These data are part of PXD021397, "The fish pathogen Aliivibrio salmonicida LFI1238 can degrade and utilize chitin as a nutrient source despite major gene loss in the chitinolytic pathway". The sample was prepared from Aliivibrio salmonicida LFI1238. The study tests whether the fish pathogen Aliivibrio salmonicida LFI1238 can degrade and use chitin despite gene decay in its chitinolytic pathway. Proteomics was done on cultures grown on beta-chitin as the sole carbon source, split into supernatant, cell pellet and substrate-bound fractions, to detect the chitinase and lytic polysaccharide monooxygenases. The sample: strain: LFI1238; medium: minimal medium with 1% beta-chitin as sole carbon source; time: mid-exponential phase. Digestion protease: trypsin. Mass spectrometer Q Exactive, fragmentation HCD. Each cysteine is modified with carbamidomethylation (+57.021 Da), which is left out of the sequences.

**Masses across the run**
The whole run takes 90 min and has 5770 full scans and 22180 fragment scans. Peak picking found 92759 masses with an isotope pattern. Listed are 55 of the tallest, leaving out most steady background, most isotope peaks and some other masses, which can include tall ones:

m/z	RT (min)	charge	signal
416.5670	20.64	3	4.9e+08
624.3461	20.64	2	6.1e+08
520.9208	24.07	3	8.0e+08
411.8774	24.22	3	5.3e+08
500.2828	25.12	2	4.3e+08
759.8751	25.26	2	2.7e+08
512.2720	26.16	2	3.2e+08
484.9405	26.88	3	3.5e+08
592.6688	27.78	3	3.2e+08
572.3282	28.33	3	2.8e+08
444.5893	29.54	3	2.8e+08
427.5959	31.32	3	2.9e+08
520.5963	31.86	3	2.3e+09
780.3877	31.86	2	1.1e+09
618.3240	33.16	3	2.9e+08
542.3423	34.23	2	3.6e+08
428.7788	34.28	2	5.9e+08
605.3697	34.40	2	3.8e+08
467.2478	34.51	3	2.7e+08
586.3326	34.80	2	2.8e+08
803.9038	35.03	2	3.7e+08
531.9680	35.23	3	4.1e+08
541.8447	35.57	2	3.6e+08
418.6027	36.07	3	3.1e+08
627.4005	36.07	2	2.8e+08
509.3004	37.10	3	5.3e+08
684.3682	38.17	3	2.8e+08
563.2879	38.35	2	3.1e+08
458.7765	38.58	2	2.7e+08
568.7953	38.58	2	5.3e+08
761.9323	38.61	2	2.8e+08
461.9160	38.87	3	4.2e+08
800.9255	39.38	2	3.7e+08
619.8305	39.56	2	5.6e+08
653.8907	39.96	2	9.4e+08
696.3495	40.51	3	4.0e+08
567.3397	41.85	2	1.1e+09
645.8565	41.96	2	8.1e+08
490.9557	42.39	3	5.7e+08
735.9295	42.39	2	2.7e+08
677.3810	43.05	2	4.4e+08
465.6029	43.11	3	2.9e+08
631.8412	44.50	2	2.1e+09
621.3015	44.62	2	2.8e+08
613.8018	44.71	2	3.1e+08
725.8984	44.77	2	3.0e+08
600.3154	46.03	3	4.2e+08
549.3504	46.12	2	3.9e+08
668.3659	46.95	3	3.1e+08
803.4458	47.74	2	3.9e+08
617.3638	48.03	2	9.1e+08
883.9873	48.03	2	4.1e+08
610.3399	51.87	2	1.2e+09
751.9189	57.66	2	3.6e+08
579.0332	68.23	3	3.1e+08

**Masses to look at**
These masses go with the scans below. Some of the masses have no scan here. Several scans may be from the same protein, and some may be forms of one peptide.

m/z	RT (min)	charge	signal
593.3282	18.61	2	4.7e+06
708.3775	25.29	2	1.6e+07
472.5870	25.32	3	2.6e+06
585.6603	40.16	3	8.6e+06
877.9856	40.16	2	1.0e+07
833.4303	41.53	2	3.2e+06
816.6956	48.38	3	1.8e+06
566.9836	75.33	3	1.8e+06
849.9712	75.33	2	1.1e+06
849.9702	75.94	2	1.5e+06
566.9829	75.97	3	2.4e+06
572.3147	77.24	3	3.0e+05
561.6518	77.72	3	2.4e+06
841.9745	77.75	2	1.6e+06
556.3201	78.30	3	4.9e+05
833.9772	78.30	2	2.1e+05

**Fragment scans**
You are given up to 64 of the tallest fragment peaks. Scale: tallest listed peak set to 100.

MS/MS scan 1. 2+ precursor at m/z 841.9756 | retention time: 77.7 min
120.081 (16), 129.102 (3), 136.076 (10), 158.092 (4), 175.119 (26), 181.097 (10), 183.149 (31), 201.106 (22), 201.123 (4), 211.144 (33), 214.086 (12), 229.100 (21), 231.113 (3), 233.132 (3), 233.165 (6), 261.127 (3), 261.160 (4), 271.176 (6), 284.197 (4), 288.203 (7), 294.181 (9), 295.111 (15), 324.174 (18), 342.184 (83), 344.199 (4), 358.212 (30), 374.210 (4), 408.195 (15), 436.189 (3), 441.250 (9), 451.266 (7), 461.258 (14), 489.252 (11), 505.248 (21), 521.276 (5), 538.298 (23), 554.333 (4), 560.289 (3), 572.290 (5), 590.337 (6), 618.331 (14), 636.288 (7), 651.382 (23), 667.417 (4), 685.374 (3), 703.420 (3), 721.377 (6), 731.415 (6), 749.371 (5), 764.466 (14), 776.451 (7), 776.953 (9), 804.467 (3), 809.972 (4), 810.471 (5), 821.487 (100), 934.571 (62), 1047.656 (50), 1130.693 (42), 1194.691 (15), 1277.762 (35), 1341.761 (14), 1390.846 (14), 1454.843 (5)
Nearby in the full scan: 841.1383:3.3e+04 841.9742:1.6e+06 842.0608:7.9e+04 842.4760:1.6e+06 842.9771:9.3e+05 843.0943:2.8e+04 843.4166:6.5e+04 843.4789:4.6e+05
Matched peaks:
  175.119 y1
  288.203 y2
  451.266 y3
  538.298 y4
  651.382 y5
  764.466 y6
  821.487 y7
  934.571 y8
  1047.656 y9
  1194.691 y10
  1341.761 y11
  1454.843 y12
  776.451 y13^2
  229.100 b2
  342.184 b3
  489.252 b4
  636.288 b5
  749.371 b6
  158.092 y1-NH3
  271.176 y2-NH3
  521.276 y4-NH3
  804.467 y7-NH3
  1130.693 y10-CH4SO
  1277.762 y11-CH4SO
  1390.846 y12-CH4SO
  324.174 b3-H2O
  572.290 b5-CH4SO
  685.374 b6-CH4SO
  201.106 a2
  461.258 a4
  721.377 a6
  809.972 p-CH4SO^2
  183.149 int. PL-CO
  201.123 int. LS
  211.144 int. PL
  233.132 int. M[+15.9949]L-CO
  233.165 int. LF-CO
  261.127 int. M[+15.9949]L
  261.160 int. LF
  284.197 int. LLG
  295.111 int. FM[+15.9949]
  358.212 int. PLF
  374.210 int. M[+15.9949]LL
  408.195 int. LFM[+15.9949]
  505.248 int. PLFM[+15.9949]
  618.331 int. PLFM[+15.9949]L
  731.415 int. PLFM[+15.9949]LL
  120.081 imm. F
  136.076 imm. Y
  776.953 y13^2+i
  810.471 p-CH4SO^2+i
Candidates, best first: {"MPLFM[+15.9949]LLGLLSYLR": "near certain, 99%"}
Source protein: Lipoprotein (VSAL_I2040, B6EHR3)

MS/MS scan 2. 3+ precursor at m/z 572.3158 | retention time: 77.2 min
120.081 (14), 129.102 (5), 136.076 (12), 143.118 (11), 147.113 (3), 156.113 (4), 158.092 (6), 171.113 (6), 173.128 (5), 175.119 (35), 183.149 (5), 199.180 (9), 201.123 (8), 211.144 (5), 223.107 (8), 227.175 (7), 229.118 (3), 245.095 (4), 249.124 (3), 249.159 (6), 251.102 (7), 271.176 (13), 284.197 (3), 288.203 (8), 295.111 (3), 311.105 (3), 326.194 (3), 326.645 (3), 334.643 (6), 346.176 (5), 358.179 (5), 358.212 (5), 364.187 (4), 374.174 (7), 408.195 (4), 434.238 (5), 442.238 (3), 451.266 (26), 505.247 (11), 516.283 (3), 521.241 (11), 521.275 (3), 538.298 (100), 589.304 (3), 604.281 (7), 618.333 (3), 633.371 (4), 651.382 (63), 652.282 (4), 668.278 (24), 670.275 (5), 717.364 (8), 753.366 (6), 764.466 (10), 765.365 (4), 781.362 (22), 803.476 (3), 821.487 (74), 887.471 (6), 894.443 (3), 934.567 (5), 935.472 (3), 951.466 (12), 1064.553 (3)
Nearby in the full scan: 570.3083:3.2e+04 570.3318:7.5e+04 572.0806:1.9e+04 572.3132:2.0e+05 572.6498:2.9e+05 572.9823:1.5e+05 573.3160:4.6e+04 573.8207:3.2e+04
Compared with scan 1, the neutral mass is about 31.99 Da heavier. Recurring here: that scan's y1, y2, y3, y4, y5, y6, y7 and y8. Shifted by that mass: that scan's b3 to 374.174, b4 to 521.241, b5 to 668.278, b6 to 781.362.
Matched peaks:
  175.119 y1
  288.203 y2
  451.266 y3
  538.298 y4
  651.382 y5
  326.194 y5^2
  764.466 y6
  821.487 y7
  934.567 y8
  374.174 b3
  521.241 b4
  668.278 b5
  781.362 b6
  894.443 b7
  951.466 b8
  1064.553 b9
  158.092 y1-NH3
  271.176 y2-NH3
  434.238 y3-NH3
  521.275 y4-NH3
  633.371 y5-H2O
  803.476 y7-H2O
  604.281 b5-CH4SO
  717.364 b6-CH4SO
  887.471 b8-CH4SO
  346.176 a3
  753.366 a6
  143.118 int. LG-CO
  171.113 int. LG
  173.128 int. LS-CO
  183.149 int. PL-CO
  199.180 int. LL-CO
  201.123 int. LS
  211.144 int. PL
  223.107 int. SY-CO
  227.175 int. LL
  251.102 int. SY
  284.197 int. LLG
  295.111 int. FM[+15.9949]
  358.212 int. PLF
  364.187 int. LSY
  408.195 int. LFM[+15.9949]
  505.247 int. PLFM[+15.9949]
  618.333 int. PLFM[+15.9949]L
  120.081 imm. F
  136.076 imm. Y
Candidates, best first: {"M[+31.9898]PLFM[+15.9949]LLGLLSYLR": "very likely, 85%", "something unlisted": "long shot, 15%"}
Source protein: Lipoprotein (VSAL_I2040, B6EHR3)

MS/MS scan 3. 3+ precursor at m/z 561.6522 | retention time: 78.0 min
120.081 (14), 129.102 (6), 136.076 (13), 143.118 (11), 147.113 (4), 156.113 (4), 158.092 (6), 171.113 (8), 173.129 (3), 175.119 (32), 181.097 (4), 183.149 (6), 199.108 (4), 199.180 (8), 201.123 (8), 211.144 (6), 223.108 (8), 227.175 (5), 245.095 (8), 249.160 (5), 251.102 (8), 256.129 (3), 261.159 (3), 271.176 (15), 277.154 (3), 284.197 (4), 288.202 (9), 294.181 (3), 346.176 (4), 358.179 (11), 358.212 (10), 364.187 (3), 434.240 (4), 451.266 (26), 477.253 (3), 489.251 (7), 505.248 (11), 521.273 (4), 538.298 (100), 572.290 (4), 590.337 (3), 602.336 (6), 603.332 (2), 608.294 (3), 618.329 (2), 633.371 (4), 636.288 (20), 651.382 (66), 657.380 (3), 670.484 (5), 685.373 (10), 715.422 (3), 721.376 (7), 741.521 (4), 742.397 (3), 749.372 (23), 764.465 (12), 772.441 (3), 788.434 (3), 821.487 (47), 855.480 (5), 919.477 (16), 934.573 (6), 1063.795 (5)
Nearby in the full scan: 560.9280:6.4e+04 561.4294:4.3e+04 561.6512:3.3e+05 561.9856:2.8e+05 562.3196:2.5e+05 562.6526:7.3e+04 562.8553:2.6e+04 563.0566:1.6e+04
The same neutral mass as scan 1, at another charge and at about the same time. A modification may sit on another residue here, which would move the fragments between the two sites. Recurring here: scan 1's y1, y2, y3, y4, y5, y6, y7 and y8.
Matched peaks:
  175.119 y1
  288.202 y2
  451.266 y3
  538.298 y4
  651.382 y5
  764.465 y6
  821.487 y7
  934.573 y8
  245.095 b2
  358.179 b3
  505.248 b4
  636.288 b5
  749.372 b6
  919.477 b8
  158.092 y1-NH3
  271.176 y2-NH3
  434.240 y3-NH3
  521.273 y4-NH3
  633.371 y5-H2O
  181.097 b2-CH4SO
  294.181 b3-CH4SO
  572.290 b5-CH4SO
  685.373 b6-CH4SO
  855.480 b8-CH4SO
  477.253 a4
  608.294 a5
  721.376 a6
  143.118 int. LG-CO
  171.113 int. LG
  173.129 int. LS-CO
  183.149 int. PL-CO
  199.180 int. LL-CO
  201.123 int. LS
  211.144 int. PL
  223.108 int. SY-CO
  227.175 int. LL
  249.160 int. YL-CO
  251.102 int. SY
  261.159 int. LF
  277.154 int. YL
  284.197 int. LLG
  346.176 int. LSY-H2O
  358.212 int. PLF
  364.187 int. LSY
  489.251 int. PLFM
  602.336 int. PLFML
  715.422 int. PLFMLL
  120.081 imm. F
  136.076 imm. Y
Candidates, best first: {"M[+15.9949]PLFMLLGLLSYLR": "near certain, 99%"}
Source protein: Lipoprotein (VSAL_I2040, B6EHR3)

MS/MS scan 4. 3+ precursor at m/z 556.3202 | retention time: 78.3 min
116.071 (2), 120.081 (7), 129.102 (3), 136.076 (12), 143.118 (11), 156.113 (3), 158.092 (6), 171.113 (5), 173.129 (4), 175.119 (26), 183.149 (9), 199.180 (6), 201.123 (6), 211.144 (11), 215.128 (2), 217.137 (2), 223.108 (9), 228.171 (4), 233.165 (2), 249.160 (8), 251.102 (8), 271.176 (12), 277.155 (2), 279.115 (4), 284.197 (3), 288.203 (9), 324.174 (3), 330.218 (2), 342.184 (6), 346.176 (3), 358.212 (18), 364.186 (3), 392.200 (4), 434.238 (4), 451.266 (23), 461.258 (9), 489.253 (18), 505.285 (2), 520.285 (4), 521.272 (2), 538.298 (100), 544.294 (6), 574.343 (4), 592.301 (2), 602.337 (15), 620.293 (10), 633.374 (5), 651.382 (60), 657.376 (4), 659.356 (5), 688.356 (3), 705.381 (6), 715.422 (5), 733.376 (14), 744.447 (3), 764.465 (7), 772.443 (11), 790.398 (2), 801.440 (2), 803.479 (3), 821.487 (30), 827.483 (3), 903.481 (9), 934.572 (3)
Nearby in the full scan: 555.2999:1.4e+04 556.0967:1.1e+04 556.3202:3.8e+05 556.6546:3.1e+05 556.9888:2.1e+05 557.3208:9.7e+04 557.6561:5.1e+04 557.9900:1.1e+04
Compared with scan 3, this peptide measures about 16.00 Da lighter. Recurring here: that scan's y1, y2, y3, y4, y5, y6, y7 and y8. Shifted by that mass: scan 3's b3 to 342.184, b4 to 489.253, b5 to 620.293, b6 to 733.376, b8 to 903.481.
Matched peaks:
  175.119 y1
  288.203 y2
  451.266 y3
  538.298 y4
  651.382 y5
  764.465 y6
  821.487 y7
  934.572 y8
  342.184 b3
  489.253 b4
  620.293 b5
  733.376 b6
  903.481 b8
  158.092 y1-NH3
  271.176 y2-NH3
  434.238 y3-NH3
  520.285 y4-H2O
  521.272 y4-NH3
  633.374 y5-H2O
  803.479 y7-H2O
  324.174 b3-H2O
  461.258 a4
  592.301 a5
  705.381 a6
  143.118 int. LG-CO
  171.113 int. LG
  173.129 int. LS-CO
  183.149 int. PL-CO
  201.123 int. LS
  211.144 int. PL
  223.108 int. SY-CO
  249.160 int. YL-CO
  251.102 int. SY
  277.155 int. YL
  279.115 int. FM
  284.197 int. LLG
  346.176 int. LSY-H2O
  358.212 int. PLF
  364.186 int. LSY
  392.200 int. LFM
  505.285 int. LFML
  602.337 int. PLFML
  715.422 int. PLFMLL
  120.081 imm. F
  136.076 imm. Y
Candidates, best first: {"MPLFMLLGLLSYLR": "near certain, 99%"}
Source protein: Lipoprotein (VSAL_I2040, B6EHR3)

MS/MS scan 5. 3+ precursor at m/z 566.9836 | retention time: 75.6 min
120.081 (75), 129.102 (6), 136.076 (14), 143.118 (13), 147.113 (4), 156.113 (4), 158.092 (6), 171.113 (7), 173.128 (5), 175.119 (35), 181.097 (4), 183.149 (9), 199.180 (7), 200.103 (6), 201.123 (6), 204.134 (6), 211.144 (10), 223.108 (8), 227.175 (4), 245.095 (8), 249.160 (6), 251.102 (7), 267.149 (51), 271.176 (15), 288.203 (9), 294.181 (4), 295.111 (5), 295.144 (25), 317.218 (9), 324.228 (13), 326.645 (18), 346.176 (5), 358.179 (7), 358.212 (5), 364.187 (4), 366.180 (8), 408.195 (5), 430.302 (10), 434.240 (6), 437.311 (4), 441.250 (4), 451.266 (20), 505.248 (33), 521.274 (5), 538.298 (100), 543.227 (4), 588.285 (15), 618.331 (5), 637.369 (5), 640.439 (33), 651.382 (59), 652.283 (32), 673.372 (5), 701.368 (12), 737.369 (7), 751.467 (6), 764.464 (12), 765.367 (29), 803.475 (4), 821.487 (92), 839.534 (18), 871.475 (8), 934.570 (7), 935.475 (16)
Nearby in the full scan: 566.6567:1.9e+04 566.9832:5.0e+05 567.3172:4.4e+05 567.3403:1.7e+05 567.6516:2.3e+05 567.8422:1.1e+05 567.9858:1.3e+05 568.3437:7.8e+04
Relative to scan 1, the neutral mass is about 15.99 Da heavier. Shared peaks include scan 1's y1, y2, y3, y4, y5, y6, y7 and y8. Moved by the same mass: scan 1's b2 to 245.095, b3 to 358.179, b4 to 505.248, b5 to 652.283, b6 to 765.367.
Matched peaks:
  175.119 y1
  288.203 y2
  451.266 y3
  538.298 y4
  651.382 y5
  764.464 y6
  821.487 y7
  934.570 y8
  245.095 b2
  358.179 b3
  505.248 b4
  652.283 b5
  765.367 b6
  935.475 b8
  158.092 y1-NH3
  271.176 y2-NH3
  434.240 y3-NH3
  521.274 y4-NH3
  803.475 y7-H2O
  181.097 b2-CH4SO
  294.181 b3-CH4SO
  441.250 b4-CH4SO
  588.285 b5-CH4SO
  701.368 b6-CH4SO
  871.475 b8-CH4SO
  737.369 a6
  143.118 int. LG-CO
  171.113 int. LG
  173.128 int. LS-CO
  183.149 int. PL-CO
  199.180 int. LL-CO
  201.123 int. LS
  211.144 int. PL
  223.108 int. SY-CO
  227.175 int. LL
  251.102 int. SY
  295.111 int. FM[+15.9949]
  346.176 int. LSY-H2O
  358.212 int. PLF
  364.187 int. LSY
  408.195 int. LFM[+15.9949]
  618.331 int. PLFM[+15.9949]L
  120.081 imm. F
  136.076 imm. Y
Candidates, best first: {"M[+15.9949]PLFM[+15.9949]LLGLLSYLR": "near certain, 99%"}
Source protein: Lipoprotein (VSAL_I2040, B6EHR3)
Probable co-eluting peptide: FFAQPILLGK, charge 2, m/z 567.34; its peaks: y1 147.113, y2 204.134, b2 295.144, y3 317.218, b3 366.180, y4 430.302, y6 640.439, y8 839.534

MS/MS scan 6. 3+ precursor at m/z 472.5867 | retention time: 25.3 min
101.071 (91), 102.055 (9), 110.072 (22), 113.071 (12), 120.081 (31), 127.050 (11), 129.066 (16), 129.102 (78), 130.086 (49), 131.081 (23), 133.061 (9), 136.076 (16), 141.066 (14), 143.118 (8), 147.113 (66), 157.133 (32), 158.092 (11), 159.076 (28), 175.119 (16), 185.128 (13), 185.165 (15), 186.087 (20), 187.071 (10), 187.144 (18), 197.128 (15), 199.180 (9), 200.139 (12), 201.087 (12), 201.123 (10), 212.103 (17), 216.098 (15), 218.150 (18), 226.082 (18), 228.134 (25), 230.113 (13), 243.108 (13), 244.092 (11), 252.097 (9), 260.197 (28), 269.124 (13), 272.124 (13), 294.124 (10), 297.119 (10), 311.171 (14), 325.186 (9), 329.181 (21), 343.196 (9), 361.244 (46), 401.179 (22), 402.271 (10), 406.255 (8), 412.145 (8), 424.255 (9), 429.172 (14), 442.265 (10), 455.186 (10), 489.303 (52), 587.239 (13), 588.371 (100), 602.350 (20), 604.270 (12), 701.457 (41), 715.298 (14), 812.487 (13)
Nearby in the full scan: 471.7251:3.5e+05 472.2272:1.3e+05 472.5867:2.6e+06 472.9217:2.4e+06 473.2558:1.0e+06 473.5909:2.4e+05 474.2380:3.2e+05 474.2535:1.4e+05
Matched peaks:
  147.113 y1
  260.197 y2
  361.244 y3
  489.303 y4
  588.371 y5
  701.457 y6
  159.076 b2
  401.179 b4
  587.239 b6
  715.298 b7
  129.102 y1-H2O
  130.086 y1-NH3
  812.487 y7-NH3
  406.255 y7-H2O^2
  141.066 b2-H2O
  269.124 b3-H2O
  455.186 b5-NH3
  131.081 a2
  158.092 int. NA-CO
  186.087 int. NA
  187.071 int. AD
  200.139 int. VQ-CO
  212.103 int. QT-H2O
  216.098 int. SQ
  228.134 int. VQ
  230.113 int. QT
  243.108 int. QN
  244.092 int. DQ
  311.171 int. VQT-H2O
  325.186 int. QTL-H2O
  329.181 int. VQT
  343.196 int. QTL
  429.172 int. QNAD
  442.265 int. LVQT
  101.071 imm. Q
Candidates, best first: {"ASQNADQLVQTLK": "near certain, 99%"}
Source protein: Lipoprotein (VSAL_I2040, B6EHR3)

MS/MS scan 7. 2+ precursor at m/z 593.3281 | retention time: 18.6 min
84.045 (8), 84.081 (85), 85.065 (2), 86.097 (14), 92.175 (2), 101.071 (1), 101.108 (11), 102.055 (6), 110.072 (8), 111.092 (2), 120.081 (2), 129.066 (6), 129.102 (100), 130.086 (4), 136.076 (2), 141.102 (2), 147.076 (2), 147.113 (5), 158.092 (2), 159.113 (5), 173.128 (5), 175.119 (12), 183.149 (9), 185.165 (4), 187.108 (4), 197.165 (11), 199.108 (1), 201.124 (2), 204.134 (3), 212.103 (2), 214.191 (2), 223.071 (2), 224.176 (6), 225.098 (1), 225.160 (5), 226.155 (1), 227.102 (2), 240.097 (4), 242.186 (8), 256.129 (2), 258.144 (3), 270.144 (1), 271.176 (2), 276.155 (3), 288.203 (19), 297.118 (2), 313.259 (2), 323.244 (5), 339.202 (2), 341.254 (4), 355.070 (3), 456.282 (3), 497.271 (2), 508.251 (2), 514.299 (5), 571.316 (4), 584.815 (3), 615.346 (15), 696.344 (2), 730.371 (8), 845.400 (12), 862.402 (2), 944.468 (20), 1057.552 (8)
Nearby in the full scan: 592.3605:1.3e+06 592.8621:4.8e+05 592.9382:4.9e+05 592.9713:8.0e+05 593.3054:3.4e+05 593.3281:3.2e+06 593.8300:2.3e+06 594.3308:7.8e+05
Matched peaks:
  175.119 y1
  288.203 y2
  514.299 y4
  615.346 y5
  730.371 y6
  845.400 y7
  944.468 y8
  1057.552 y9
  242.186 b2
  341.254 b3
  456.282 b4
  158.092 y1-NH3
  271.176 y2-NH3
  497.271 y4-NH3
  224.176 b2-H2O
  225.160 b2-NH3
  323.244 b3-H2O
  101.108 a1
  214.191 a2
  313.259 a3
  584.815 p-NH3^2
  84.045 imm. E-H2O
  84.081 imm. K-NH3
  86.097 imm. L/I
  102.055 imm. E
Candidates, best first: {"KLVDDTPELR": "near certain, 99%"}
Source protein: Lipoprotein (VSAL_I2040, B6EHR3)

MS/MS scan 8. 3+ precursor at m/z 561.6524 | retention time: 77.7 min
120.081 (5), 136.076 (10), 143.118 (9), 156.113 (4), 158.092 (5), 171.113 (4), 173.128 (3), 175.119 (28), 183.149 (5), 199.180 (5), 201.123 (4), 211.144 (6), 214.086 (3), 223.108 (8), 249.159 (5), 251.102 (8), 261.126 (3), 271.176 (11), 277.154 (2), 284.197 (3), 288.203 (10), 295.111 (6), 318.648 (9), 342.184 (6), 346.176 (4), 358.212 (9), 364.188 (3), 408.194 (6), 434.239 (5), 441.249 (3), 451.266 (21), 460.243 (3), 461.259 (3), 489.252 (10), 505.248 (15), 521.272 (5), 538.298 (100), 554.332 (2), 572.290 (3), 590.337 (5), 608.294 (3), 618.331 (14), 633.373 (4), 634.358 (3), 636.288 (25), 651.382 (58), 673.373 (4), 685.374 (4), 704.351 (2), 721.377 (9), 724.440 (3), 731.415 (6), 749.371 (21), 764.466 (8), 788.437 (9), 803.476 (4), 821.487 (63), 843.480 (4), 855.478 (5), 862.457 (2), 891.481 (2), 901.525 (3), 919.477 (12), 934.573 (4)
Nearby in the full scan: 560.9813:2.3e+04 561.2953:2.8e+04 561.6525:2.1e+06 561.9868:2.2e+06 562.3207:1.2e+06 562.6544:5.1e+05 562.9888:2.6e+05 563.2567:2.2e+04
The same precursor as scan 3 and at about the same time. A modification may sit on another residue here, which would move the fragments between the two sites. Recurring here: that scan's y1, y2, y3, y4, y5, y6, y7 and y8.
Matched peaks:
  175.119 y1
  288.203 y2
  451.266 y3
  538.298 y4
  651.382 y5
  764.466 y6
  821.487 y7
  934.573 y8
  342.184 b3
  489.252 b4
  636.288 b5
  749.371 b6
  862.457 b7
  919.477 b8
  158.092 y1-NH3
  271.176 y2-NH3
  434.239 y3-NH3
  521.272 y4-NH3
  633.373 y5-H2O
  634.358 y5-NH3
  803.476 y7-H2O
  572.290 b5-CH4SO
  685.374 b6-CH4SO
  855.478 b8-CH4SO
  461.259 a4
  608.294 a5
  721.377 a6
  891.481 a8
  143.118 int. LG-CO
  171.113 int. LG
  173.128 int. LS-CO
  183.149 int. PL-CO
  201.123 int. LS
  211.144 int. PL
  223.108 int. SY-CO
  249.159 int. YL-CO
  251.102 int. SY
  261.126 int. M[+15.9949]L
  277.154 int. YL
  284.197 int. LLG
  295.111 int. FM[+15.9949]
  346.176 int. LSY-H2O
  358.212 int. PLF
  364.188 int. LSY
  408.194 int. LFM[+15.9949]
  505.248 int. PLFM[+15.9949]
  618.331 int. PLFM[+15.9949]L
  731.415 int. PLFM[+15.9949]LL
  120.081 imm. F
  136.076 imm. Y
Candidates, best first: {"MPLFM[+15.9949]LLGLLSYLR": "very likely, 90%", "M[+15.9949]PLFMLLGLLSYLR": "long shot, 5%"}
Source protein: Lipoprotein (VSAL_I2040, B6EHR3)

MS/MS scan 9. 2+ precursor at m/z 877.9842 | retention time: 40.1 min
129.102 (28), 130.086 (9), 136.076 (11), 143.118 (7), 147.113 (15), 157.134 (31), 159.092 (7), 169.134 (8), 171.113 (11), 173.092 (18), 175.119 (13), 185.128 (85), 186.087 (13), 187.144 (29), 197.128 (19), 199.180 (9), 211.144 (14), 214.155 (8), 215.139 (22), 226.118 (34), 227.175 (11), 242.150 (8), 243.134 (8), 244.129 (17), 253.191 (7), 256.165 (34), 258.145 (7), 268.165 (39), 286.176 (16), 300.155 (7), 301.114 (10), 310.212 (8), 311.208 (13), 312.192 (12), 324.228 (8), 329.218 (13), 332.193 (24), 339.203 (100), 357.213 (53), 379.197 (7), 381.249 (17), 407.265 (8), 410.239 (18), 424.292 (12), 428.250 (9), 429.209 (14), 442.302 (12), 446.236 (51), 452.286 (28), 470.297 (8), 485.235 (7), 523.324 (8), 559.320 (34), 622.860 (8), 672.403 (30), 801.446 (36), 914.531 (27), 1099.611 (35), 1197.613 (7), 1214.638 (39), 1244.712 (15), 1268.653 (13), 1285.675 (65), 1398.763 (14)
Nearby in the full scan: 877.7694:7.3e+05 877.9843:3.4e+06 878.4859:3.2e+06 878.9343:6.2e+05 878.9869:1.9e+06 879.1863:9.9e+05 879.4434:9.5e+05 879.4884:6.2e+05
Matched peaks:
  147.113 y1
  332.193 y3
  446.236 y4
  559.320 y5
  672.403 y6
  801.446 y7
  914.531 y8
  1099.611 y10
  1214.638 y11
  1285.675 y12
  1398.763 y13
  185.128 b2
  256.165 b3
  357.213 b4
  470.297 b5
  129.102 y1-H2O
  130.086 y1-NH3
  258.145 y2-NH3
  429.209 y4-NH3
  1197.613 y11-NH3
  1268.653 y12-NH3
  339.203 b4-H2O
  452.286 b5-H2O
  523.324 b6-H2O
  157.134 a2
  329.218 a4
  442.302 a5
  173.092 int. AT
  186.087 int. GQ
  187.144 int. TI-CO
  197.128 int. TI-H2O
  199.180 int. LL-CO
  214.155 int. QI-CO
  215.139 int. TI
  226.118 int. AAT-H2O
  227.175 int. LL
  242.150 int. QI
  243.134 int. IE
  244.129 int. AAT
  268.165 int. ATI-H2O
  286.176 int. ATI
  300.155 int. IAD
  301.114 int. DGQ
Candidates, best first: {"LAATIADGQIELLNGQK": "near certain, 99%"}
Source protein: Lipoprotein (VSAL_I2040, B6EHR3)

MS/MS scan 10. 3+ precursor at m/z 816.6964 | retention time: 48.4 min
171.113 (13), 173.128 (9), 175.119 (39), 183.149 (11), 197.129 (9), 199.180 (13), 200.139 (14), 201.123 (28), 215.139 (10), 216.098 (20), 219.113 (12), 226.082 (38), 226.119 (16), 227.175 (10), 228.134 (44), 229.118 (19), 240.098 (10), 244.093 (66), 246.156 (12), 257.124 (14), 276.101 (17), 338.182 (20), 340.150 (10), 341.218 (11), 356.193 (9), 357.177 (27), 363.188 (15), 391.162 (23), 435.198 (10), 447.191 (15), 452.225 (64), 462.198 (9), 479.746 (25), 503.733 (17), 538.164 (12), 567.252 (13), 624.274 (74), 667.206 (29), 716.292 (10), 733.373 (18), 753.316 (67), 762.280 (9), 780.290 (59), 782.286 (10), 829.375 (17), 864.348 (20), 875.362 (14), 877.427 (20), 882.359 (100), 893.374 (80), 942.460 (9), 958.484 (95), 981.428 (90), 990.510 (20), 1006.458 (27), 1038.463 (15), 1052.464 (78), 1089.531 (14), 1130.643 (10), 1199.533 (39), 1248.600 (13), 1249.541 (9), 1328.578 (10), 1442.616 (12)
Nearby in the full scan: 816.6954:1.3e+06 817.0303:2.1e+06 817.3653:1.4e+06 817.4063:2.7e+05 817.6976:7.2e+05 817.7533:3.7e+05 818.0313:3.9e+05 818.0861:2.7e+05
Matched peaks:
  175.119 y1
  338.182 y2
  452.225 y3
  567.252 y4
  624.274 y5
  753.316 y6
  882.359 y7
  981.428 y8
  1052.464 y9
  1199.533 y10
  1328.578 y11
  1442.616 y12
  276.101 b2
  538.164 b4
  667.206 b5
  780.290 b6
  893.374 b7
  1006.458 b8
  1249.541 b10
  435.198 y3-NH3
  864.348 y7-H2O
  716.292 b6-CH4SO
  762.280 b6-H2O
  829.375 b7-CH4SO
  875.362 b7-H2O
  942.460 b8-CH4SO
  171.113 int. AV
  199.180 int. LL-CO
  200.139 int. IN-CO
  201.123 int. VE-CO
  216.098 int. NE-CO
  219.113 int. FA
  226.082 int. NE-H2O
  227.175 int. LL
  228.134 int. IN
  229.118 int. VE
  244.093 int. NE
  341.218 int. LIN
  357.177 int. INE
  391.162 int. NEF
  462.198 int. NEFA
Candidates, best first: {"M[+15.9949]QM[+15.9949]DELLINEFAVEEGDNYR": "near certain, 99%"}
Source protein: Lipoprotein (VSAL_I2040, B6EHR3)

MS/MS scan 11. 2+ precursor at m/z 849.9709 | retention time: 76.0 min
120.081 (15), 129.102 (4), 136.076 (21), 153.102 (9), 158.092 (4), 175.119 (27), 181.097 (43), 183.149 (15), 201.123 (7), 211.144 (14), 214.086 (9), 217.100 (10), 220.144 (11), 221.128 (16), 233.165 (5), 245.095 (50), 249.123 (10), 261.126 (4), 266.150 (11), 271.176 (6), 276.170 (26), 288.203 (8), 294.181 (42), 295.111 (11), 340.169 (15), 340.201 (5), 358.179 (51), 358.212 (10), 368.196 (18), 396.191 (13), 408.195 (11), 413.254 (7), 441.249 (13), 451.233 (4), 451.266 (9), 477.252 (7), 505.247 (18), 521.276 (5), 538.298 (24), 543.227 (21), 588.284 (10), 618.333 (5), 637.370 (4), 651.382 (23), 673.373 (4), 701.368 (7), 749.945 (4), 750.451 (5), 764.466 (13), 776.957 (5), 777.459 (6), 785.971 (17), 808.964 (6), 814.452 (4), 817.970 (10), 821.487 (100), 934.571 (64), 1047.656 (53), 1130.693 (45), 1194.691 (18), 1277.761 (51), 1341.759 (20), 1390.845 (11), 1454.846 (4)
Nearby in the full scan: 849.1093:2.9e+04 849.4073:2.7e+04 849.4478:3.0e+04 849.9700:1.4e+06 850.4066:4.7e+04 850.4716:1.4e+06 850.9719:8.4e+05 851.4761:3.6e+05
The same neutral mass as scan 5, at another charge and at about the same time. Recurring here: that scan's y1, y2, y3, y4, y5, y6, y7 and y8.
Matched peaks:
  175.119 y1
  288.203 y2
  451.266 y3
  538.298 y4
  651.382 y5
  764.466 y6
  821.487 y7
  934.571 y8
  1047.656 y9
  1194.691 y10
  1341.759 y11
  1454.846 y12
  245.095 b2
  358.179 b3
  505.247 b4
  158.092 y1-NH3
  271.176 y2-NH3
  521.276 y4-NH3
  1130.693 y10-CH4SO
  1277.761 y11-CH4SO
  1390.845 y12-CH4SO
  181.097 b2-CH4SO
  294.181 b3-CH4SO
  340.169 b3-H2O
  441.249 b4-CH4SO
  588.284 b5-CH4SO
  701.368 b6-CH4SO
  814.452 b7-CH4SO
  217.100 a2
  477.252 a4
  817.970 p-CH4SO^2
  183.149 int. PL-CO
  201.123 int. LS
  211.144 int. PL
  261.126 int. M[+15.9949]L
  295.111 int. FM[+15.9949]
  358.212 int. PLF
  408.195 int. LFM[+15.9949]
  618.333 int. PLFM[+15.9949]L
  120.081 imm. F
  136.076 imm. Y
Candidates, best first: {"M[+15.9949]PLFM[+15.9949]LLGLLSYLR": "near certain, 99%"}
Source protein: Lipoprotein (VSAL_I2040, B6EHR3)

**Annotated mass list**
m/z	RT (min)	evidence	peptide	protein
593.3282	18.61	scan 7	KLVDDTPELR	Lipoprotein (B6EHR3)
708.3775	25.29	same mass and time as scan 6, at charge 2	ASQNADQLVQTLK	Lipoprotein (B6EHR3)
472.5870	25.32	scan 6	ASQNADQLVQTLK	Lipoprotein (B6EHR3)
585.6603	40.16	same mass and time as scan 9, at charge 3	LAATIADGQIELLNGQK	Lipoprotein (B6EHR3)
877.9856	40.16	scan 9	LAATIADGQIELLNGQK	Lipoprotein (B6EHR3)
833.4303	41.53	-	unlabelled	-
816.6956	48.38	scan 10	M[+15.9949]QM[+15.9949]DELLINEFAVEEGDNYR	Lipoprotein (B6EHR3)
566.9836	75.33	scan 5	M[+15.9949]PLFM[+15.9949]LLGLLSYLR	Lipoprotein (B6EHR3)
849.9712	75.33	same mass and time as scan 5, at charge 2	M[+15.9949]PLFM[+15.9949]LLGLLSYLR	Lipoprotein (B6EHR3)
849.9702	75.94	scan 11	M[+15.9949]PLFM[+15.9949]LLGLLSYLR	Lipoprotein (B6EHR3)
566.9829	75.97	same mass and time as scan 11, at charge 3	M[+15.9949]PLFM[+15.9949]LLGLLSYLR	Lipoprotein (B6EHR3)
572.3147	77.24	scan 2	M[+31.9898]PLFM[+15.9949]LLGLLSYLR	Lipoprotein (B6EHR3)
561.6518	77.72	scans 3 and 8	M[+15.9949]PLFMLLGLLSYLR	Lipoprotein (B6EHR3)
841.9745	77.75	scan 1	MPLFM[+15.9949]LLGLLSYLR	Lipoprotein (B6EHR3)
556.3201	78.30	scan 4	MPLFMLLGLLSYLR	Lipoprotein (B6EHR3)
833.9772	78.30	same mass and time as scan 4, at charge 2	MPLFMLLGLLSYLR	Lipoprotein (B6EHR3)

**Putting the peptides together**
- Scans 1, 2, 3, 4, 5, 6, 7, 8, 9, 10 and 11: 5 peptides of Lipoprotein (VSAL_I2040, B6EHR3). These scans cover residues 351-363 and 373-433 of its 433 residues.